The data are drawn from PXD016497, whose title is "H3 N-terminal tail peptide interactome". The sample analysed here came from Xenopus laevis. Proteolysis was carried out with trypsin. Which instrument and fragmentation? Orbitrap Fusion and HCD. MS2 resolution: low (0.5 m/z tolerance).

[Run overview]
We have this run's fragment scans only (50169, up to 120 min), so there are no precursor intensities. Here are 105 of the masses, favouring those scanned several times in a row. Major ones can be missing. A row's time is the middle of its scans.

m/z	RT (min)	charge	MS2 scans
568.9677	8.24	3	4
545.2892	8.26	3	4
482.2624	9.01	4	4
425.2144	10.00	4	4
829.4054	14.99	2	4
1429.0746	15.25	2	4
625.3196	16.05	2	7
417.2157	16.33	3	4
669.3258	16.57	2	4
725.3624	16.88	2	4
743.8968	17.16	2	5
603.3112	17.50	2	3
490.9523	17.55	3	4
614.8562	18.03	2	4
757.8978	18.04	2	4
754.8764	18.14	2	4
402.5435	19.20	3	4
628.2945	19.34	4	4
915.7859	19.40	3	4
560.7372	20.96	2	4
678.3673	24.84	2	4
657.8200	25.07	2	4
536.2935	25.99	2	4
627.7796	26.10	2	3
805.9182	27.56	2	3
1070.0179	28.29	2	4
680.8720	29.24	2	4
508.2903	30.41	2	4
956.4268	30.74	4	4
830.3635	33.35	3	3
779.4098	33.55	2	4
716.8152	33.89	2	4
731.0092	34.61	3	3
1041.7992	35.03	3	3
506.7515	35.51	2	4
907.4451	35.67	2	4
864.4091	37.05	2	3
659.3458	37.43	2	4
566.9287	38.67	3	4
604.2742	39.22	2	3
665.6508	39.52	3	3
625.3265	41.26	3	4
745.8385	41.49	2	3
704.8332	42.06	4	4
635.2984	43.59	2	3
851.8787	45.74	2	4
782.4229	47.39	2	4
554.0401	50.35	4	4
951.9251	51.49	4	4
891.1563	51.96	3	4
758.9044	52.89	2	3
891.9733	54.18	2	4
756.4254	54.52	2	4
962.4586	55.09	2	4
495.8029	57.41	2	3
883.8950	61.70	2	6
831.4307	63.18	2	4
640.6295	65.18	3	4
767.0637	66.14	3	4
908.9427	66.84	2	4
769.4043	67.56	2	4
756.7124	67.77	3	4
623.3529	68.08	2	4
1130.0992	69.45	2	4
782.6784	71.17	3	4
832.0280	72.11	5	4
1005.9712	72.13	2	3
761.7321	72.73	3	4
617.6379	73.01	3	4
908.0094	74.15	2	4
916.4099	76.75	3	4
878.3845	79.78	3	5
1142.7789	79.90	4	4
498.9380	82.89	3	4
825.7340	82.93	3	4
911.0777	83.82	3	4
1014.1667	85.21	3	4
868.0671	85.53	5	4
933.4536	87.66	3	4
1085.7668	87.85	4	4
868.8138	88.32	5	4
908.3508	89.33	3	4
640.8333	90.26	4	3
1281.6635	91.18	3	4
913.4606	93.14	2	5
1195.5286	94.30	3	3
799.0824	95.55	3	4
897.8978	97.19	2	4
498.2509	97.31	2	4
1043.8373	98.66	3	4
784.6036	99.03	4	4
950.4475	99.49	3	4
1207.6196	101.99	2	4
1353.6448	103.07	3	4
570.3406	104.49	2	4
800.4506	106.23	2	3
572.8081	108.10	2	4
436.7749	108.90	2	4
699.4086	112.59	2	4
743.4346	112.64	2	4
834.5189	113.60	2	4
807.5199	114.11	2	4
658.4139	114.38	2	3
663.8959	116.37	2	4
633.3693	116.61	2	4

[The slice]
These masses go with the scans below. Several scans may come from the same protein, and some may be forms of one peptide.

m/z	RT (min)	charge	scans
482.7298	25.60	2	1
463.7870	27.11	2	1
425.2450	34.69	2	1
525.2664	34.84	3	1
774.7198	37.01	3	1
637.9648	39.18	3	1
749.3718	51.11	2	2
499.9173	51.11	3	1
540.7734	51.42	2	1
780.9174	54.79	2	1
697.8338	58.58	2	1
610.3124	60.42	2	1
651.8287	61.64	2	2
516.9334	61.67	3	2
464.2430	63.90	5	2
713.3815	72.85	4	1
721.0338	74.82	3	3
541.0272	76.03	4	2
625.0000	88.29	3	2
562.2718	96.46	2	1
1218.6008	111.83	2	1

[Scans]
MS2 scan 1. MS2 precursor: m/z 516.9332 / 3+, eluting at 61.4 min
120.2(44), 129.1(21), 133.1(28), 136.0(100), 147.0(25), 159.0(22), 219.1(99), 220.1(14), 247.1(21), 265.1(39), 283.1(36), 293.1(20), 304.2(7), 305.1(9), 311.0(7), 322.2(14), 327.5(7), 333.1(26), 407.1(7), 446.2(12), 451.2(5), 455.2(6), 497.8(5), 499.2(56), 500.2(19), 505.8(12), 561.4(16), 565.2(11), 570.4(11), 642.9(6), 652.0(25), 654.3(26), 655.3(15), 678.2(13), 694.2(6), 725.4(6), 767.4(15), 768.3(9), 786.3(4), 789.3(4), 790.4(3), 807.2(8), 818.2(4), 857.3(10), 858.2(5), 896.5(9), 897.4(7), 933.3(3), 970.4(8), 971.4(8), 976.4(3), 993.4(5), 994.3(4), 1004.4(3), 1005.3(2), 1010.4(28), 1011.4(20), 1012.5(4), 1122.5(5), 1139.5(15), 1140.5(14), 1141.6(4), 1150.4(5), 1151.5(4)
Assignment: VFYENEIHALWK
Assignment confidence: very strong
Protein: XlZPA protein (xlZPA, Q32N43)
Identified fragments: {"imm F": 120.2, "y1-H2O": 129.1, "imm Y": 136.0, "y1": 147.0, "imm W": 159.0, "a2": 219.1, "b2": 247.1, "y2": 333.1, "y3": 446.2, "y4-H2O": 499.2, "y4-H2O isotope": 500.2, "y8(2+)": 505.8, "y9-H2O(2+)": 561.4, "y9(2+)": 570.4, "y10-H2O(2+)": 642.9, "y10(2+)": 652.0, "y5": 654.3, "y5 isotope": 655.3, "y11(2+)": 725.4, "y6": 767.4, "y6 isotope": 768.3, "y7": 896.5, "y8-NH3": 993.4, "y8": 1010.4, "y8 isotope": 1011.4, "y9-NH3": 1122.5, "y9": 1139.5}

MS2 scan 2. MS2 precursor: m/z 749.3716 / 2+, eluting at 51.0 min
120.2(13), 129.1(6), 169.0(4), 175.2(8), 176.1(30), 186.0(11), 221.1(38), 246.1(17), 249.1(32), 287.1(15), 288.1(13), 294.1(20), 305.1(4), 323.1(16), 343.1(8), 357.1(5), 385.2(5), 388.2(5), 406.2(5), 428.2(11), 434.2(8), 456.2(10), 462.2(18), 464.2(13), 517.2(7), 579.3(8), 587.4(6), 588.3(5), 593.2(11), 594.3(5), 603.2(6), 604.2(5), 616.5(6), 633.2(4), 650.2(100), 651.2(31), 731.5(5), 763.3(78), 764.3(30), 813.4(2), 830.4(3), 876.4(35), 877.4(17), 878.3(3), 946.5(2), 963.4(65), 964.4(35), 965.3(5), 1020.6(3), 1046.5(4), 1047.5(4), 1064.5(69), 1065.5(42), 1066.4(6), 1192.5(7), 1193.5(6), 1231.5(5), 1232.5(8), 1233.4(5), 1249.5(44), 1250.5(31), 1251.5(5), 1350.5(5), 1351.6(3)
Assignment: FTGQTSLLGMSEAR
Assignment confidence: very strong
Protein: XlZPA protein (xlZPA, Q32N43)
Identified fragments: {"y1": 175.2, "a2": 221.1, "y2": 246.1, "b2": 249.1, "y3-H2O": 357.1, "a4": 406.2, "b4": 434.2, "y4": 462.2, "b5-H2O": 517.2, "y5": 593.2, "y6-NH3": 633.2, "y6": 650.2, "y6 isotope": 651.2, "y7": 763.3, "y7 isotope": 764.3, "b8-H2O": 830.4, "y8": 876.4, "y8 isotope": 877.4, "y9-NH3": 946.5, "y9": 963.4, "y9 isotope": 964.4, "y10-H2O": 1046.5, "y10": 1064.5, "y10 isotope": 1065.5, "y11": 1192.5, "y11 isotope": 1193.5, "y12-H2O": 1231.5, "y12-NH3": 1232.5, "y12-NH3 isotope": 1233.4, "y12": 1249.5, "y12 isotope": 1250.5, "y13": 1350.5, "y13 isotope": 1351.6}

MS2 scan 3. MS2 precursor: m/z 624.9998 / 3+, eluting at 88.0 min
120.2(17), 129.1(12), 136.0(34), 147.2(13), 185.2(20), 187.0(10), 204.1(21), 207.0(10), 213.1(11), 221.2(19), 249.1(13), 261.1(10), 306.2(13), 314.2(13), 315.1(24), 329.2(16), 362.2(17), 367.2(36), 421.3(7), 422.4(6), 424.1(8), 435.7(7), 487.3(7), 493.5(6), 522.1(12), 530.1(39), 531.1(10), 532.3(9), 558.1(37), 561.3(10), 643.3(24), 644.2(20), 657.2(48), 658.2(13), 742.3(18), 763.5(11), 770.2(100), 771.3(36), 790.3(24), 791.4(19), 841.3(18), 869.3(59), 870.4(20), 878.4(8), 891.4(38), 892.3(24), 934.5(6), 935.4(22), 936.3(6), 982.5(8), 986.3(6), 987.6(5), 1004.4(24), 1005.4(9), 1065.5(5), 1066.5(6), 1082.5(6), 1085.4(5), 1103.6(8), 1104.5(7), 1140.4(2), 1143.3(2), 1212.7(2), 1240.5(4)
Assignment: GDRNDVLVLTFIYYGK
Assignment confidence: very strong
Protein: XlZPA protein (xlZPA, Q32N43)
Identified fragments: {"imm Y": 136.0, "y2-NH3": 187.0, "y2": 204.1, "b6(2+) or b3": 329.2, "y3": 367.2, "b8(2+)": 435.7, "y4": 530.1, "y4 isotope": 531.1, "b5": 558.1, "y5": 643.3, "b6": 657.2, "a7": 742.3, "b7": 770.2, "b7 isotope": 771.3, "y6": 790.3, "b8": 869.3, "b8 isotope": 870.4, "y7": 891.4, "y7 isotope": 892.3, "b9": 982.5, "y8": 1004.4, "y8 isotope": 1005.4, "b10-H2O": 1065.5, "b10-NH3": 1066.5, "y9": 1103.6, "y9 isotope": 1104.5}

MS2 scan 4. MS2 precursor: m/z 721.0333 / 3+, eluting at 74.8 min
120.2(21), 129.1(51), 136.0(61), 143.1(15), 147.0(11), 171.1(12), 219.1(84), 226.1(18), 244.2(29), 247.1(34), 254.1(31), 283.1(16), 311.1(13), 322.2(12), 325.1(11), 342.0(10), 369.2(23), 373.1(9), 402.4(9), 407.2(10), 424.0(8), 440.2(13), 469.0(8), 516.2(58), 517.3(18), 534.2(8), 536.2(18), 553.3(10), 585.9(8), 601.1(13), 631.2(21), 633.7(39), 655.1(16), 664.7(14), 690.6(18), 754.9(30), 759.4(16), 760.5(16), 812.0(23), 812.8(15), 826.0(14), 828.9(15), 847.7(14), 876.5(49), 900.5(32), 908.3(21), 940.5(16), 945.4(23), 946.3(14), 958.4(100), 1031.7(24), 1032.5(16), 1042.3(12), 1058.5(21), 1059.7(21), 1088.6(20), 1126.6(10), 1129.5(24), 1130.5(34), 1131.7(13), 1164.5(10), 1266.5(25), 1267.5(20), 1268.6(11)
Relative to scan 1, the neutral mass is about 612.30 Da heavier. Recurring here: scan 1's b2. Shifted by that mass, divided by the ion's charge: scan 1's y1 to 759.4 (y6 here), y3 to 1058.5 (y8 here), y5 to 1266.5 (y10 here), y8(2+) to 812.0 (y13(2+) here), y9(2+) to 876.5 (y14(2+) here).
Assignment: VFYENEIHALWKDFPPR
Assignment confidence: very strong
Protein: XlZPA protein (xlZPA, Q32N43)
Identified fragments: {"imm Y": 136.0, "a2": 219.1, "b2": 247.1, "y2-H2O": 254.1, "y3": 369.2, "y4": 516.2, "y4 isotope": 517.3, "y5": 631.2, "y10(2+)": 633.7, "y11(2+)": 690.6, "y12(2+)": 754.9, "y6": 759.4, "y13(2+)": 812.0, "y14(2+)": 876.5, "y7 or b15(2+)": 945.4, "y15(2+)": 958.4, "y16(2+)": 1031.7, "y8": 1058.5, "y9": 1129.5, "y10": 1266.5, "y10 isotope": 1267.5}

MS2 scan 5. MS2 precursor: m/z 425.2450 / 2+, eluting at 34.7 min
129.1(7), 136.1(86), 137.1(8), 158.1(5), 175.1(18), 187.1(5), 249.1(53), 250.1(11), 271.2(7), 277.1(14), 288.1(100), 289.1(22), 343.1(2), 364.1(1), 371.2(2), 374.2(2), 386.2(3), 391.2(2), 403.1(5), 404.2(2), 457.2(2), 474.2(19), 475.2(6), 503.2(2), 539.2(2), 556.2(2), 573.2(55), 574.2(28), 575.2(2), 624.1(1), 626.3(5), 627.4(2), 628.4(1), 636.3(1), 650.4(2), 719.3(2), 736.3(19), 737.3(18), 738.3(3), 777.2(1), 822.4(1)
Assignment: LYVADLR
Assignment confidence: very strong
Protein: XlZPA protein (xlZPA, Q32N43)
Identified fragments: {"imm Y": 136.1, "y1-NH3": 158.1, "y1": 175.1, "a2": 249.1, "y2-NH3": 271.2, "b2": 277.1, "y2": 288.1, "y3-NH3": 386.2, "y3": 403.1, "y3 isotope": 404.2, "y4-NH3": 457.2, "y4": 474.2, "y4 isotope": 475.2, "y5": 573.2, "y6": 736.3}

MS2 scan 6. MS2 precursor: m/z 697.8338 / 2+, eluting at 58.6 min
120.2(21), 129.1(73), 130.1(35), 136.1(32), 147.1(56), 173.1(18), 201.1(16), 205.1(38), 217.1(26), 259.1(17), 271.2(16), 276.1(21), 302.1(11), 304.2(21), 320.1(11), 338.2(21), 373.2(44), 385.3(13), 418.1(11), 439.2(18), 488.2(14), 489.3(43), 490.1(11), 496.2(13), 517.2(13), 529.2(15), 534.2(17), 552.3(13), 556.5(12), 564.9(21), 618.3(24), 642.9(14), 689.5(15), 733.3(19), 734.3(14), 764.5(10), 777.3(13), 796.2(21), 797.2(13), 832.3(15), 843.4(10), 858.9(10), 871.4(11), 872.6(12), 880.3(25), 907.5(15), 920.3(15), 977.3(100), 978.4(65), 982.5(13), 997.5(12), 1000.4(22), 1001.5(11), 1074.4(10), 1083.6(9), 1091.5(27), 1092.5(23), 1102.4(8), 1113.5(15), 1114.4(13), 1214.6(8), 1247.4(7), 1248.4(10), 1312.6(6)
Assignment: FGVNPFDQDVEK
Assignment confidence: very strong
Protein: a variant or close relative of Signal transducing adapter molecule 2 (XELAEV_18047095mg, A0A974H1J4)
Identified fragments: {"y1-H2O": 129.1, "y1": 147.1, "b2": 205.1, "y2-NH3": 259.1, "y2": 276.1, "b3": 304.2, "b4": 418.1, "y8(2+)": 489.3, "y5": 618.3, "y6": 733.3, "b7": 777.3, "y7": 880.3, "y8": 977.3, "y8 isotope": 978.4, "y9-NH3": 1074.4, "y9": 1091.5, "y9 isotope": 1092.5, "b10-NH3": 1102.4, "y11": 1247.4, "b11": 1248.4}

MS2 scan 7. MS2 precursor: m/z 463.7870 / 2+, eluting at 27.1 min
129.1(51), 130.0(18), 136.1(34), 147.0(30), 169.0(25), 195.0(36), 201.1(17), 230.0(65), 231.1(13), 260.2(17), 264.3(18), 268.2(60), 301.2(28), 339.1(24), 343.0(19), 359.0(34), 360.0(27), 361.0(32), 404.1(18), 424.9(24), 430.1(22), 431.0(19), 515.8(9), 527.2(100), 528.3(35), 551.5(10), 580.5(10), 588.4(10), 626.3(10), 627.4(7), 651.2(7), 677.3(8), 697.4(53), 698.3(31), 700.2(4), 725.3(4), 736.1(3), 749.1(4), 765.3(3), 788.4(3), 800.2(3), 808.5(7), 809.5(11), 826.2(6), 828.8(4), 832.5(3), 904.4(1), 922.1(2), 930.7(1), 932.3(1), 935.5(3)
Assignment: TQAVPAVLK
Assignment confidence: very strong
Protein: Host cell factor 1 (hcfc1.S, Q640G9)
Identified fragments: {"y1-H2O": 129.1, "y1": 147.0, "b2": 230.0, "y2": 260.2, "y5(2+)": 264.3, "b3": 301.2, "y3": 359.0, "y5": 527.2, "y5 isotope": 528.3, "y6": 626.3, "y7": 697.4, "y7 isotope": 698.3, "y8-NH3": 808.5}

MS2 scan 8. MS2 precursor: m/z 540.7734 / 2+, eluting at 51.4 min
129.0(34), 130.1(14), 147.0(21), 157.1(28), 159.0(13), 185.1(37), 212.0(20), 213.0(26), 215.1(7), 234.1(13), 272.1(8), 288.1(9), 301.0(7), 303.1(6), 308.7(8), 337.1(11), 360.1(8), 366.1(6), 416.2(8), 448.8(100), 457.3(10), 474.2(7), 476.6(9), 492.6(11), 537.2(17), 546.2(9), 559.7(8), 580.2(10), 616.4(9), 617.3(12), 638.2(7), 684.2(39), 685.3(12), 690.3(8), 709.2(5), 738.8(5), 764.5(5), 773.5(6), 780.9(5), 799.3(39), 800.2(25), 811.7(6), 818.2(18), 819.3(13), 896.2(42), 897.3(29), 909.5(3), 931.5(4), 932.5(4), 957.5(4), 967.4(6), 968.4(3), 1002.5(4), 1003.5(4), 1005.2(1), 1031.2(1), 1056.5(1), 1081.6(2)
Assignment: LAPDFSLCSK
Assignment confidence: very strong
Protein: XlZPA protein (xlZPA, Q32N43)
Identified fragments: {"y1-H2O": 129.0, "y1": 147.0, "a2": 157.1, "b2": 185.1, "y2": 234.1, "y3": 337.1, "y8(2+)": 448.8, "y5": 537.2, "y6": 684.2, "y6 isotope": 685.3, "y7": 799.3, "y7 isotope": 800.2, "y8": 896.2, "y8 isotope": 897.3, "y9": 967.4, "y9 isotope": 968.4}

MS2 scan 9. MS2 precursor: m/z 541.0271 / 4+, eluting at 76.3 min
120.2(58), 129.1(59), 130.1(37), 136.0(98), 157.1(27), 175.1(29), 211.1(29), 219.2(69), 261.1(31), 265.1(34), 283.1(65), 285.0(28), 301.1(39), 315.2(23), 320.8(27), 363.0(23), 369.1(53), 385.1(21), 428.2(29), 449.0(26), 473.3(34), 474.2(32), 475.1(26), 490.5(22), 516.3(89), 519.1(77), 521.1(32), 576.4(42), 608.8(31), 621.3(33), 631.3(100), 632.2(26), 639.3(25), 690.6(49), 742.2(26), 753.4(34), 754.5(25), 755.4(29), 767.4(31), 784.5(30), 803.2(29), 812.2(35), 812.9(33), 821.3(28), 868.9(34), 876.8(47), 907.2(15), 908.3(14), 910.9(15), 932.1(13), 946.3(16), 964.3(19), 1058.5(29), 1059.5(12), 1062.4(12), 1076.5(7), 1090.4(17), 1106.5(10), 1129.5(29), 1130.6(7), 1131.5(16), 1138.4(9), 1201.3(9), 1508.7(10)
Same neutral mass as scan 4, at another charge. Recurring here: scan 4's y3, y4, y5, y8, y9, y11(2+), y13(2+) and y14(2+).
Assignment: VFYENEIHALWKDFPPR
Assignment confidence: very strong
Protein: XlZPA protein (xlZPA, Q32N43)
Identified fragments: {"imm F": 120.2, "imm Y": 136.0, "y1-H2O": 157.1, "y1": 175.1, "a2": 219.2, "y3": 369.1, "y7(2+)": 473.3, "y4": 516.3, "b10(2+)": 608.8, "y5": 631.3, "y5 isotope": 632.2, "y15(3+)": 639.3, "y11(2+)": 690.6, "y13(2+)": 812.2, "y14(2+)": 876.8, "y8": 1058.5, "y8 isotope": 1059.5, "y9": 1129.5, "y9 isotope": 1130.6, "y12": 1508.7}

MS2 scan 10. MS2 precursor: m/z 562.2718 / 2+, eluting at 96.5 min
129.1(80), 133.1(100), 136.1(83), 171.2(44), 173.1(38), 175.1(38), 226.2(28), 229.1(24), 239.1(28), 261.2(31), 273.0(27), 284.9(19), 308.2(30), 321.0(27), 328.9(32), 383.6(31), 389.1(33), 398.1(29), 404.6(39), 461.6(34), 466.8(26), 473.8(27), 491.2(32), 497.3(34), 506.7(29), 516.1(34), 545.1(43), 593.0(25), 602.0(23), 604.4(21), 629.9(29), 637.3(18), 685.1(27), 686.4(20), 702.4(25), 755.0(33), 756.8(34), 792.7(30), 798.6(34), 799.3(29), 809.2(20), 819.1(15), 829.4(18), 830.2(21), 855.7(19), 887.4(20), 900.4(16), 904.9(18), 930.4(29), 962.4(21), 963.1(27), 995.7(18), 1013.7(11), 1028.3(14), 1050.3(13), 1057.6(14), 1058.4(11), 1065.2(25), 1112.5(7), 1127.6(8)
Assignment: unidentified

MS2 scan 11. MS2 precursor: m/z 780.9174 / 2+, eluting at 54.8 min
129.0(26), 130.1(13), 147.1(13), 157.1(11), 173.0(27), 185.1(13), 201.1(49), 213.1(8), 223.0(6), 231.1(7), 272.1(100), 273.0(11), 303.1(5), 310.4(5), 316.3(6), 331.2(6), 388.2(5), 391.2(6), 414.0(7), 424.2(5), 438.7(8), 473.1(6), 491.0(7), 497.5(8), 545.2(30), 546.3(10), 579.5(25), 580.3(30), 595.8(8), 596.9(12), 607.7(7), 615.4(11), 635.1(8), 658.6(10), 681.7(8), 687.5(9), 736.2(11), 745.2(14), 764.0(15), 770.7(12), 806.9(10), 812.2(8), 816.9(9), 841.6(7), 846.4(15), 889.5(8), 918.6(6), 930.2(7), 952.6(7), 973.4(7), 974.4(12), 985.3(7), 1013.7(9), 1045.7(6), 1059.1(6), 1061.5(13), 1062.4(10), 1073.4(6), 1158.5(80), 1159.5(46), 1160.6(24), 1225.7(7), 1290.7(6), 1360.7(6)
Assignment: SLAMPSGATSLPTTVK
Assignment confidence: very strong
Protein: a variant or close relative of Host cell factor 1 (hcfc1.S, Q640G9)
Identified fragments: {"y1-H2O": 129.0, "y1": 147.1, "a2": 173.0, "b2": 201.1, "b3": 272.1, "y5": 545.2, "y5 isotope": 546.3, "y8": 846.4, "y10": 974.4, "y11": 1061.5, "y11 isotope": 1062.4, "y12": 1158.5, "y12 isotope": 1159.5, "y14": 1360.7}

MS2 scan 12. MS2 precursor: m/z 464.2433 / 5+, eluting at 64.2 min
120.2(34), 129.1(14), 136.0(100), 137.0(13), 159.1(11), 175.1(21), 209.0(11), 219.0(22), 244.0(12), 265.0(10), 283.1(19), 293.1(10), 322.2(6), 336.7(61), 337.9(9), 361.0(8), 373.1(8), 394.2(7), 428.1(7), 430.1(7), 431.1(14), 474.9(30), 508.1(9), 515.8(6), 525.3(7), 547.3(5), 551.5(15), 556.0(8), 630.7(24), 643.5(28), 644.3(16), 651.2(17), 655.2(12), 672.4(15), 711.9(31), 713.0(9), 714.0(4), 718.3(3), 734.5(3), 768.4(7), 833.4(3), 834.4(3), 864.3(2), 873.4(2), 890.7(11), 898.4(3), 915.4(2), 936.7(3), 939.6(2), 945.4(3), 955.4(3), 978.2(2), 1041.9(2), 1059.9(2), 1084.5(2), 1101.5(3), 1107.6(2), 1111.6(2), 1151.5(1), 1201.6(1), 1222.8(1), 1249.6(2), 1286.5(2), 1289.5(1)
Compared with scan 9, the neutral mass is about 156.10 Da heavier. Recurring here: scan 9's y1. Shifted by that mass, divided by the ion's charge: scan 9's y3 to 525.3 (y4 here), y4 to 672.4 (y5 here), y7(2+) to 551.5 (y8(2+) here), y11(2+) to 768.4 (y12(2+) here).
Assignment: VFYENEIHALWKDFPPRR
Assignment confidence: very strong
Protein: XlZPA protein (xlZPA, Q32N43)
Identified fragments: {"imm F": 120.2, "imm Y": 136.0, "imm W": 159.1, "y1": 175.1, "a2": 219.0, "y5(2+)": 336.7, "y6(2+)": 394.2, "y3": 428.1, "y11(3+)": 474.9, "y4": 525.3, "y8(2+)": 551.5, "y13(3+)": 556.0, "b15(3+) or y15-H2O(3+)": 630.7, "y10(2+)": 643.5, "y5-NH3": 655.2, "y5": 672.4, "y11(2+)": 711.9, "y12(2+)": 768.4, "y13(2+)": 833.4, "y7-NH3": 898.4, "y7": 915.4, "y8-NH3": 1084.5, "y8": 1101.5}

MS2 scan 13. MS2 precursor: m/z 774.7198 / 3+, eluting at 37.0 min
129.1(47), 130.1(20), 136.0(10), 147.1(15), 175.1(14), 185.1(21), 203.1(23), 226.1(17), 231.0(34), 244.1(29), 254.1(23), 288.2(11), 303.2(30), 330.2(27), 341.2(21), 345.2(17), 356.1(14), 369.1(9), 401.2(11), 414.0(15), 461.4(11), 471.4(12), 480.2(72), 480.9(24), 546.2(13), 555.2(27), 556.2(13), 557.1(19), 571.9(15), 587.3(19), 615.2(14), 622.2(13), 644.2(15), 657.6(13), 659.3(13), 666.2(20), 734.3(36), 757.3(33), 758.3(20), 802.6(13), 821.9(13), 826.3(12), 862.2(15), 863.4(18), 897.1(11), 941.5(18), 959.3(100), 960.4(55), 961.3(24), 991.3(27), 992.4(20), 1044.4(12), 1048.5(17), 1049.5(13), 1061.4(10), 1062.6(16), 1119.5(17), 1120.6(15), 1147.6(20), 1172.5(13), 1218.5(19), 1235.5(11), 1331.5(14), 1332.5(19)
Assignment: SLKEEGISFPSSTPQSTSNTPK
Assignment confidence: very strong
Protein: a variant or close relative of Signal transducing adapter molecule 2 (XELAEV_18047095mg, A0A974H1J4)
Identified fragments: {"y1-H2O": 129.1, "y1": 147.1, "y2-H2O": 226.1, "y2": 244.1, "y3": 345.2, "y9(2+)": 480.2, "y5": 546.2, "b5": 587.3, "b6": 644.2, "y13(2+)": 666.2, "y7": 734.3, "b7": 757.3, "b7 isotope": 758.3, "b8-H2O": 826.3, "y8": 862.2, "y9": 959.3, "y9 isotope": 960.4, "b9": 991.3, "b9 isotope": 992.4, "y20(2+)": 1061.4, "y11": 1147.6, "y13": 1331.5}

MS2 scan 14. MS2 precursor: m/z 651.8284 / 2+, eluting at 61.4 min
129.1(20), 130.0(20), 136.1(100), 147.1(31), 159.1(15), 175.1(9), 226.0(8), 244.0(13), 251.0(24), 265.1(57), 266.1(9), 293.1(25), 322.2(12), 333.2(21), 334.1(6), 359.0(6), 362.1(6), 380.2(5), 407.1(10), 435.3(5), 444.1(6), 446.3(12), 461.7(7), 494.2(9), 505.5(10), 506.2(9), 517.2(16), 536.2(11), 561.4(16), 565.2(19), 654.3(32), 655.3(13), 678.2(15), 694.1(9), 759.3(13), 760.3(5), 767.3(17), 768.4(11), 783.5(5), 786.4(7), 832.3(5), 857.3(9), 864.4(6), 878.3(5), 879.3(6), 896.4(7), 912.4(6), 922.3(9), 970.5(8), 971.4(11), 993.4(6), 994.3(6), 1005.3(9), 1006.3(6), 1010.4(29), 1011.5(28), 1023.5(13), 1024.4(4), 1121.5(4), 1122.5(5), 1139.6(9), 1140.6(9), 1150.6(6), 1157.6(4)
Compared with scan 1, this peptide measures about 246.14 Da lighter. Recurring here: scan 1's y1, y2, y3, y5, y6, y7, y8 and y9.
Assignment: YENEIHALWK
Assignment confidence: very strong
Protein: XlZPA protein (xlZPA, Q32N43)
Identified fragments: {"y1-H2O": 129.1, "y1-NH3": 130.0, "y1": 147.1, "imm W": 159.1, "a2": 265.1, "b2": 293.1, "y2": 333.2, "b3": 407.1, "y3": 446.3, "y4": 517.2, "b4": 536.2, "y9-H2O(2+)": 561.4, "y5": 654.3, "y5 isotope": 655.3, "y6": 767.3, "y6 isotope": 768.4, "b6": 786.4, "b7": 857.3, "y7-H2O": 878.3, "y7": 896.4, "b8": 970.5, "y8-NH3": 993.4, "y8": 1010.4, "y9-H2O": 1121.5, "y9-NH3": 1122.5, "y9": 1139.6}

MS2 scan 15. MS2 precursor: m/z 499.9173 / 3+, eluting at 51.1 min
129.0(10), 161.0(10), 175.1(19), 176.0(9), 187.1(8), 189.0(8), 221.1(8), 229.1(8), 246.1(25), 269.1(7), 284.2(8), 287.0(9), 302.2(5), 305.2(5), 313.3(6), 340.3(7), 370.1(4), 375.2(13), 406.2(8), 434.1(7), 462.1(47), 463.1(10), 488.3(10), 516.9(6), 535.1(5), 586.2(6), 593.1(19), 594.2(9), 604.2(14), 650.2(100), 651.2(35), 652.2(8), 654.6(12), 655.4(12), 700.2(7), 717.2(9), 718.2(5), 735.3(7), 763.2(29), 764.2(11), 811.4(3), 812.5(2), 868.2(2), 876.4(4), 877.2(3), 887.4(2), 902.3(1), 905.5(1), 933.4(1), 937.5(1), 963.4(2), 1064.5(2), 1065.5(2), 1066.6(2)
Same neutral mass as scan 2, at another charge and at about the same time. Shared peaks include scan 2's y2, y4, y5, y6, y7, y8, y9 and y10.
Assignment: FTGQTSLLGMSEAR
Assignment confidence: very strong
Protein: XlZPA protein (xlZPA, Q32N43)
Identified fragments: {"y1": 175.1, "a2": 221.1, "y2-NH3": 229.1, "y2": 246.1, "y3": 375.2, "a4": 406.2, "b4": 434.1, "y4": 462.1, "y4 isotope": 463.1, "b5": 535.1, "y5": 593.1, "y5 isotope": 594.2, "b6-H2O": 604.2, "y6": 650.2, "y6 isotope": 651.2, "b7-H2O": 717.2, "b7-H2O isotope": 718.2, "b7": 735.3, "y7": 763.2, "y7 isotope": 764.2, "y8": 876.4, "y8 isotope": 877.2, "b9-H2O": 887.4, "b9": 905.5, "y9": 963.4, "y10": 1064.5}

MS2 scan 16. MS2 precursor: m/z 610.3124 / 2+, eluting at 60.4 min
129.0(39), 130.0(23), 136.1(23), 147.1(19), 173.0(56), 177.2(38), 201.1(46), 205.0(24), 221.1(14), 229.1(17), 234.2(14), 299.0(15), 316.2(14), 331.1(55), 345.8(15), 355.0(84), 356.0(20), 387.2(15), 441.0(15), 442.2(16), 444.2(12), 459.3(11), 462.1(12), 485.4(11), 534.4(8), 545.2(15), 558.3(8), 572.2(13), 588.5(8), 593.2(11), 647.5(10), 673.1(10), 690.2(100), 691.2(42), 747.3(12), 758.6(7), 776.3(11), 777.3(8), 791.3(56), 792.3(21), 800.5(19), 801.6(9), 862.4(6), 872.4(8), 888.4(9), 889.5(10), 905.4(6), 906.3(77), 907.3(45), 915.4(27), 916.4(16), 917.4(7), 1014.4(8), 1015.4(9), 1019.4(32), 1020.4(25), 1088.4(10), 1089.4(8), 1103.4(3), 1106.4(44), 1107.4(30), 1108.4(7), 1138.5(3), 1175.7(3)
Assignment: ISIDTPMICAR
Assignment confidence: very strong
Protein: XlZPA protein (xlZPA, Q32N43)
Identified fragments: {"a2": 173.0, "b2": 201.1, "y2-NH3": 229.1, "y3-H2O": 331.1, "y6(2+)": 345.8, "y7-H2O(2+)": 387.2, "y4-H2O": 444.2, "y4": 462.1, "y5": 593.2, "y6": 690.2, "y6 isotope": 691.2, "y7": 791.3, "y7 isotope": 792.3, "y8": 906.3, "y8 isotope": 907.3, "y9": 1019.4, "y9 isotope": 1020.4, "y10": 1106.4, "y10 isotope": 1107.4}

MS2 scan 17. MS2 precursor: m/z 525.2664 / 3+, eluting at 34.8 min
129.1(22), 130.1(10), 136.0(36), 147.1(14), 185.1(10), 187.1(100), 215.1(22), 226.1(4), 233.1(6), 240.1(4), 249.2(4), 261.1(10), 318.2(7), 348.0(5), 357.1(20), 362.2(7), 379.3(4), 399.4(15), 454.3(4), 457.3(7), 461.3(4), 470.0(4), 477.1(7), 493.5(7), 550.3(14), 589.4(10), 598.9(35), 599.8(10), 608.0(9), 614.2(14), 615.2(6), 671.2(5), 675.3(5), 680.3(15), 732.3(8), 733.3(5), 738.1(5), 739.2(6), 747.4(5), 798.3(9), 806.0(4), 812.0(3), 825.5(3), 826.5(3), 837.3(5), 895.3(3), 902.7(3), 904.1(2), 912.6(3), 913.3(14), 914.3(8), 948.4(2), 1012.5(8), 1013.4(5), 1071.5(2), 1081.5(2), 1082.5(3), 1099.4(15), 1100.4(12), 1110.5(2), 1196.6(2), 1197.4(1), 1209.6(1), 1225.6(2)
Assignment: TIYPSVDALHDSQK
Assignment confidence: very strong
Protein: Signal transducing adapter molecule 2 (XELAEV_18047095mg, A0A974H1J4)
Identified fragments: {"y1-H2O": 129.1, "imm Y": 136.0, "y1": 147.1, "a2": 187.1, "b2": 215.1, "y3": 362.2, "y7(2+) or y11(3+)": 399.4, "y4": 477.1, "y10(2+)": 550.3, "y11(2+)": 598.9, "y5": 614.2, "y5 isotope": 615.2, "y12-H2O(2+)": 671.2, "y12(2+)": 680.3, "y7": 798.3, "y8-H2O": 895.3, "y8": 913.3, "y8 isotope": 914.3, "y9": 1012.5, "y9 isotope": 1013.4, "y10-H2O": 1081.5, "y10": 1099.4, "y10 isotope": 1100.4, "y11": 1196.6}

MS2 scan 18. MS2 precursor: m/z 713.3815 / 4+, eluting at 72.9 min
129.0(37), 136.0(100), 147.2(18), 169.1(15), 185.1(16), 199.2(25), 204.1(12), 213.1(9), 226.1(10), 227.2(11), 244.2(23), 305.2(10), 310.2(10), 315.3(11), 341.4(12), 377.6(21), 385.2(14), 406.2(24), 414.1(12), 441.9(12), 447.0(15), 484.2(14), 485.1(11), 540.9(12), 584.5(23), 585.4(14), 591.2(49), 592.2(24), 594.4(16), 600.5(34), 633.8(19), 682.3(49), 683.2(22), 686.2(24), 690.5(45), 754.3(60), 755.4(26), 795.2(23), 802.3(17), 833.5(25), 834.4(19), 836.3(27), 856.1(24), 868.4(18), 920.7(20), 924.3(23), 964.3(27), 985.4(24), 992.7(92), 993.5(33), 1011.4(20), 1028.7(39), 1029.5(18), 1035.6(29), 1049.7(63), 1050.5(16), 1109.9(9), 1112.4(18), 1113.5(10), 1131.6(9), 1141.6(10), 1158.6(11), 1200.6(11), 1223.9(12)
Assignment: IDRPEAISEEKLREIFGLYGQTTGK
Assignment confidence: very strong
Protein: small monomeric GTPase (XELAEV_18034851mg, A0A974CET0)
Identified fragments: {"y1-H2O": 129.0, "imm Y": 136.0, "y1": 147.2, "y2": 204.1, "y3": 305.2, "y7(2+)": 377.6, "b3": 385.2, "y4": 406.2, "b8(2+)": 441.9, "y6": 591.2, "y6 isotope": 592.2, "b6": 682.3, "b6 isotope": 683.2, "y18(3+)": 686.2, "y7": 754.3, "y7 isotope": 755.4, "b7": 795.2, "y15(2+)": 856.1, "y16(2+)": 920.7, "y9": 924.3, "b16(2+)": 964.3, "y17(2+)": 985.4, "b17(2+)": 992.7, "b9": 1011.4, "y18(2+)": 1028.7}

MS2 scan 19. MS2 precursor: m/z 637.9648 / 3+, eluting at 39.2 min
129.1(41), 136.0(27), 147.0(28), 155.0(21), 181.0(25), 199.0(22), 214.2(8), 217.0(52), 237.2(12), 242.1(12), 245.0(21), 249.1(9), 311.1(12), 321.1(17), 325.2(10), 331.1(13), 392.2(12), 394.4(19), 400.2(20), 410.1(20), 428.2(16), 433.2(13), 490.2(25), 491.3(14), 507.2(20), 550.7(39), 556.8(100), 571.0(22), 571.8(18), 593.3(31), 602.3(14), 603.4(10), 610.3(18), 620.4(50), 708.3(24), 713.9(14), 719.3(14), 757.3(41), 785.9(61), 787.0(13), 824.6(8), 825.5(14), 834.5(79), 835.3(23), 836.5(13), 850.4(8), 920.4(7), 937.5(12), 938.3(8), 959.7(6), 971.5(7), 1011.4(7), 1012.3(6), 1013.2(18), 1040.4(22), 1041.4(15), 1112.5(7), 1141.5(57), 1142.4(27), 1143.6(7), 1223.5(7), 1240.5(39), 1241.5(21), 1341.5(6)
Assignment: DEPGSSVVTCTKDSMTVR
Assignment confidence: very strong
Protein: XlZPA protein (xlZPA, Q32N43)
Identified fragments: {"a2": 217.0, "b2": 245.0, "y16(3+)": 556.8, "y10(2+)": 571.0, "y5": 593.3, "y6": 708.3, "y13(2+)": 713.9, "y14(2+)": 757.3, "y15(2+)": 785.9, "y16-H2O(2+)": 825.5, "y16(2+)": 834.5, "y8-NH3": 920.4, "y8": 937.5, "y8 isotope": 938.3, "y9": 1040.4, "y9 isotope": 1041.4, "y10": 1141.5, "y10 isotope": 1142.4, "y11-NH3": 1223.5, "y11": 1240.5, "y11 isotope": 1241.5}

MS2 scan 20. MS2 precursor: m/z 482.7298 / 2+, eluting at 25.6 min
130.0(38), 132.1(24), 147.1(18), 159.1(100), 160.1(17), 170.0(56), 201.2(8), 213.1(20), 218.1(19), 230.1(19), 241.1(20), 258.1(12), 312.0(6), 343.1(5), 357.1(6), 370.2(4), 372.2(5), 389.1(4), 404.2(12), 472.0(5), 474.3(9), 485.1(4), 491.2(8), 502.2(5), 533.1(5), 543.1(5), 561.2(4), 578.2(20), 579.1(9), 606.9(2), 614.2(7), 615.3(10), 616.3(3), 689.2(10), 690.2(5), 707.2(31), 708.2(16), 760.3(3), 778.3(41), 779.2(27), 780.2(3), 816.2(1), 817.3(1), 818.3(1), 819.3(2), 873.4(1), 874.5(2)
Assignment: WAESSWAK
Assignment confidence: very strong
Protein: Large ribosomal subunit protein eL14 (LOC121394610, A0A1L8FWH1)
Identified fragments: {"y1-NH3": 130.0, "y1": 147.1, "y2-NH3": 201.2, "y2": 218.1, "a2": 230.1, "b2-NH3": 241.1, "b2": 258.1, "y3": 404.2, "y4": 491.2, "a5": 533.1, "b5-H2O": 543.1, "y5": 578.2, "y5 isotope": 579.1, "y6-H2O": 689.2, "y6": 707.2, "y6 isotope": 708.2, "y7-H2O": 760.3, "y7": 778.3, "b7": 818.3}

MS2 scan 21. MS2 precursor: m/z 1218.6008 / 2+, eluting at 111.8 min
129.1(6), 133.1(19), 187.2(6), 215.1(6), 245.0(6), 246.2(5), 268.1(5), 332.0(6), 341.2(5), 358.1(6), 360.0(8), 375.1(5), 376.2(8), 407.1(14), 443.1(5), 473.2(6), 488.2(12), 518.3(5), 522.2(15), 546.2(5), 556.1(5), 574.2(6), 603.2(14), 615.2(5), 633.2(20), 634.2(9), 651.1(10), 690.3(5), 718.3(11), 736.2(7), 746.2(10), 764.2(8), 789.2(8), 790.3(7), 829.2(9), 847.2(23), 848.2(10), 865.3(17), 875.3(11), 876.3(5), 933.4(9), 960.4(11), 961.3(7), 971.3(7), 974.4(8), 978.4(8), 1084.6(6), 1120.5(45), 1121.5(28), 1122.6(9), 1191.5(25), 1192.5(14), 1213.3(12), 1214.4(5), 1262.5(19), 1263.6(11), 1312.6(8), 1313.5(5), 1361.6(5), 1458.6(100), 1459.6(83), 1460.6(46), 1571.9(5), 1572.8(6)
Assignment: TLSGFDDEIPVAAPSFWDLEVK
Assignment confidence: very strong
Protein: XlZPA protein (xlZPA, Q32N43)
Identified fragments: {"y1-H2O": 129.1, "a2": 187.2, "b2": 215.1, "b4-H2O": 341.2, "y3-NH3": 358.1, "y3": 375.1, "y4 or b5-H2O": 488.2, "y5 or b6-H2O": 603.2, "b7-H2O": 718.3, "b7": 736.2, "y6": 789.2, "b8-H2O": 847.2, "b8-H2O isotope": 848.2, "b8": 865.3, "b9-H2O": 960.4, "b9": 978.4, "y9": 1120.5, "y9 isotope": 1121.5, "y10": 1191.5, "y10 isotope": 1192.5, "y11": 1262.5, "y11 isotope": 1263.6, "y12": 1361.6, "y13": 1458.6, "y13 isotope": 1459.6, "y14": 1571.9, "y14 isotope": 1572.8}

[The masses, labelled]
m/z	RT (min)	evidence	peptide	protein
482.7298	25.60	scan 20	WAESSWAK	Large ribosomal subunit protein eL14 (A0A1L8FWH1)
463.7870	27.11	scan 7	TQAVPAVLK	hcfc1.S
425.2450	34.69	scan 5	LYVADLR	xlZPA
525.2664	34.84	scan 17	TIYPSVDALHDSQK	Signal transducing adapter molecule 2 (A0A974H1J4)
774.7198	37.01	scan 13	SLKEEGISFPSSTPQSTSNTPK	a variant or close relative of Signal transducing adapter molecule 2 (A0A974H1J4)
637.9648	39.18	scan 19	DEPGSSVVTCTKDSMTVR	xlZPA
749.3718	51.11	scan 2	FTGQTSLLGMSEAR	xlZPA
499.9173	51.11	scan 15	FTGQTSLLGMSEAR	xlZPA
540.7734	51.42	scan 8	LAPDFSLCSK	xlZPA
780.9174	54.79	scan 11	SLAMPSGATSLPTTVK	a variant or close relative of hcfc1.S
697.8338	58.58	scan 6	FGVNPFDQDVEK	a variant or close relative of Signal transducing adapter molecule 2 (A0A974H1J4)
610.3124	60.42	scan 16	ISIDTPMICAR	xlZPA
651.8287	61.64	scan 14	YENEIHALWK	xlZPA
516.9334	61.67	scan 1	VFYENEIHALWK	xlZPA
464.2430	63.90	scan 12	VFYENEIHALWKDFPPRR	xlZPA
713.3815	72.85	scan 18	IDRPEAISEEKLREIFGLYGQTTGK	small monomeric GTPase (A0A974CET0)
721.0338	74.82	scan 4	VFYENEIHALWKDFPPR	xlZPA
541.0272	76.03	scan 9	VFYENEIHALWKDFPPR	xlZPA
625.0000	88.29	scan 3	GDRNDVLVLTFIYYGK	xlZPA
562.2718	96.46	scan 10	not assigned	-
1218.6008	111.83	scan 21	TLSGFDDEIPVAAPSFWDLEVK	xlZPA

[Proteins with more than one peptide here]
- Scans 1, 2, 3, 4, 5, 8, 9, 12, 14, 15, 16, 19 and 21: 11 peptides of XlZPA protein (xlZPA, Q32N43). These scans cover residues 130-147, 151-186, 220-226, 236-246, 308-323, 412-429 and 601-610 of its 702 residues.
- Scans 6, 13 and 17: 3 peptides of Signal transducing adapter molecule 2 (XELAEV_18047095mg, A0A974H1J4) or of its close relatives.
- Scans 7 and 11: 2 peptides of Host cell factor 1 (hcfc1.S, Q640G9) or of its close relatives.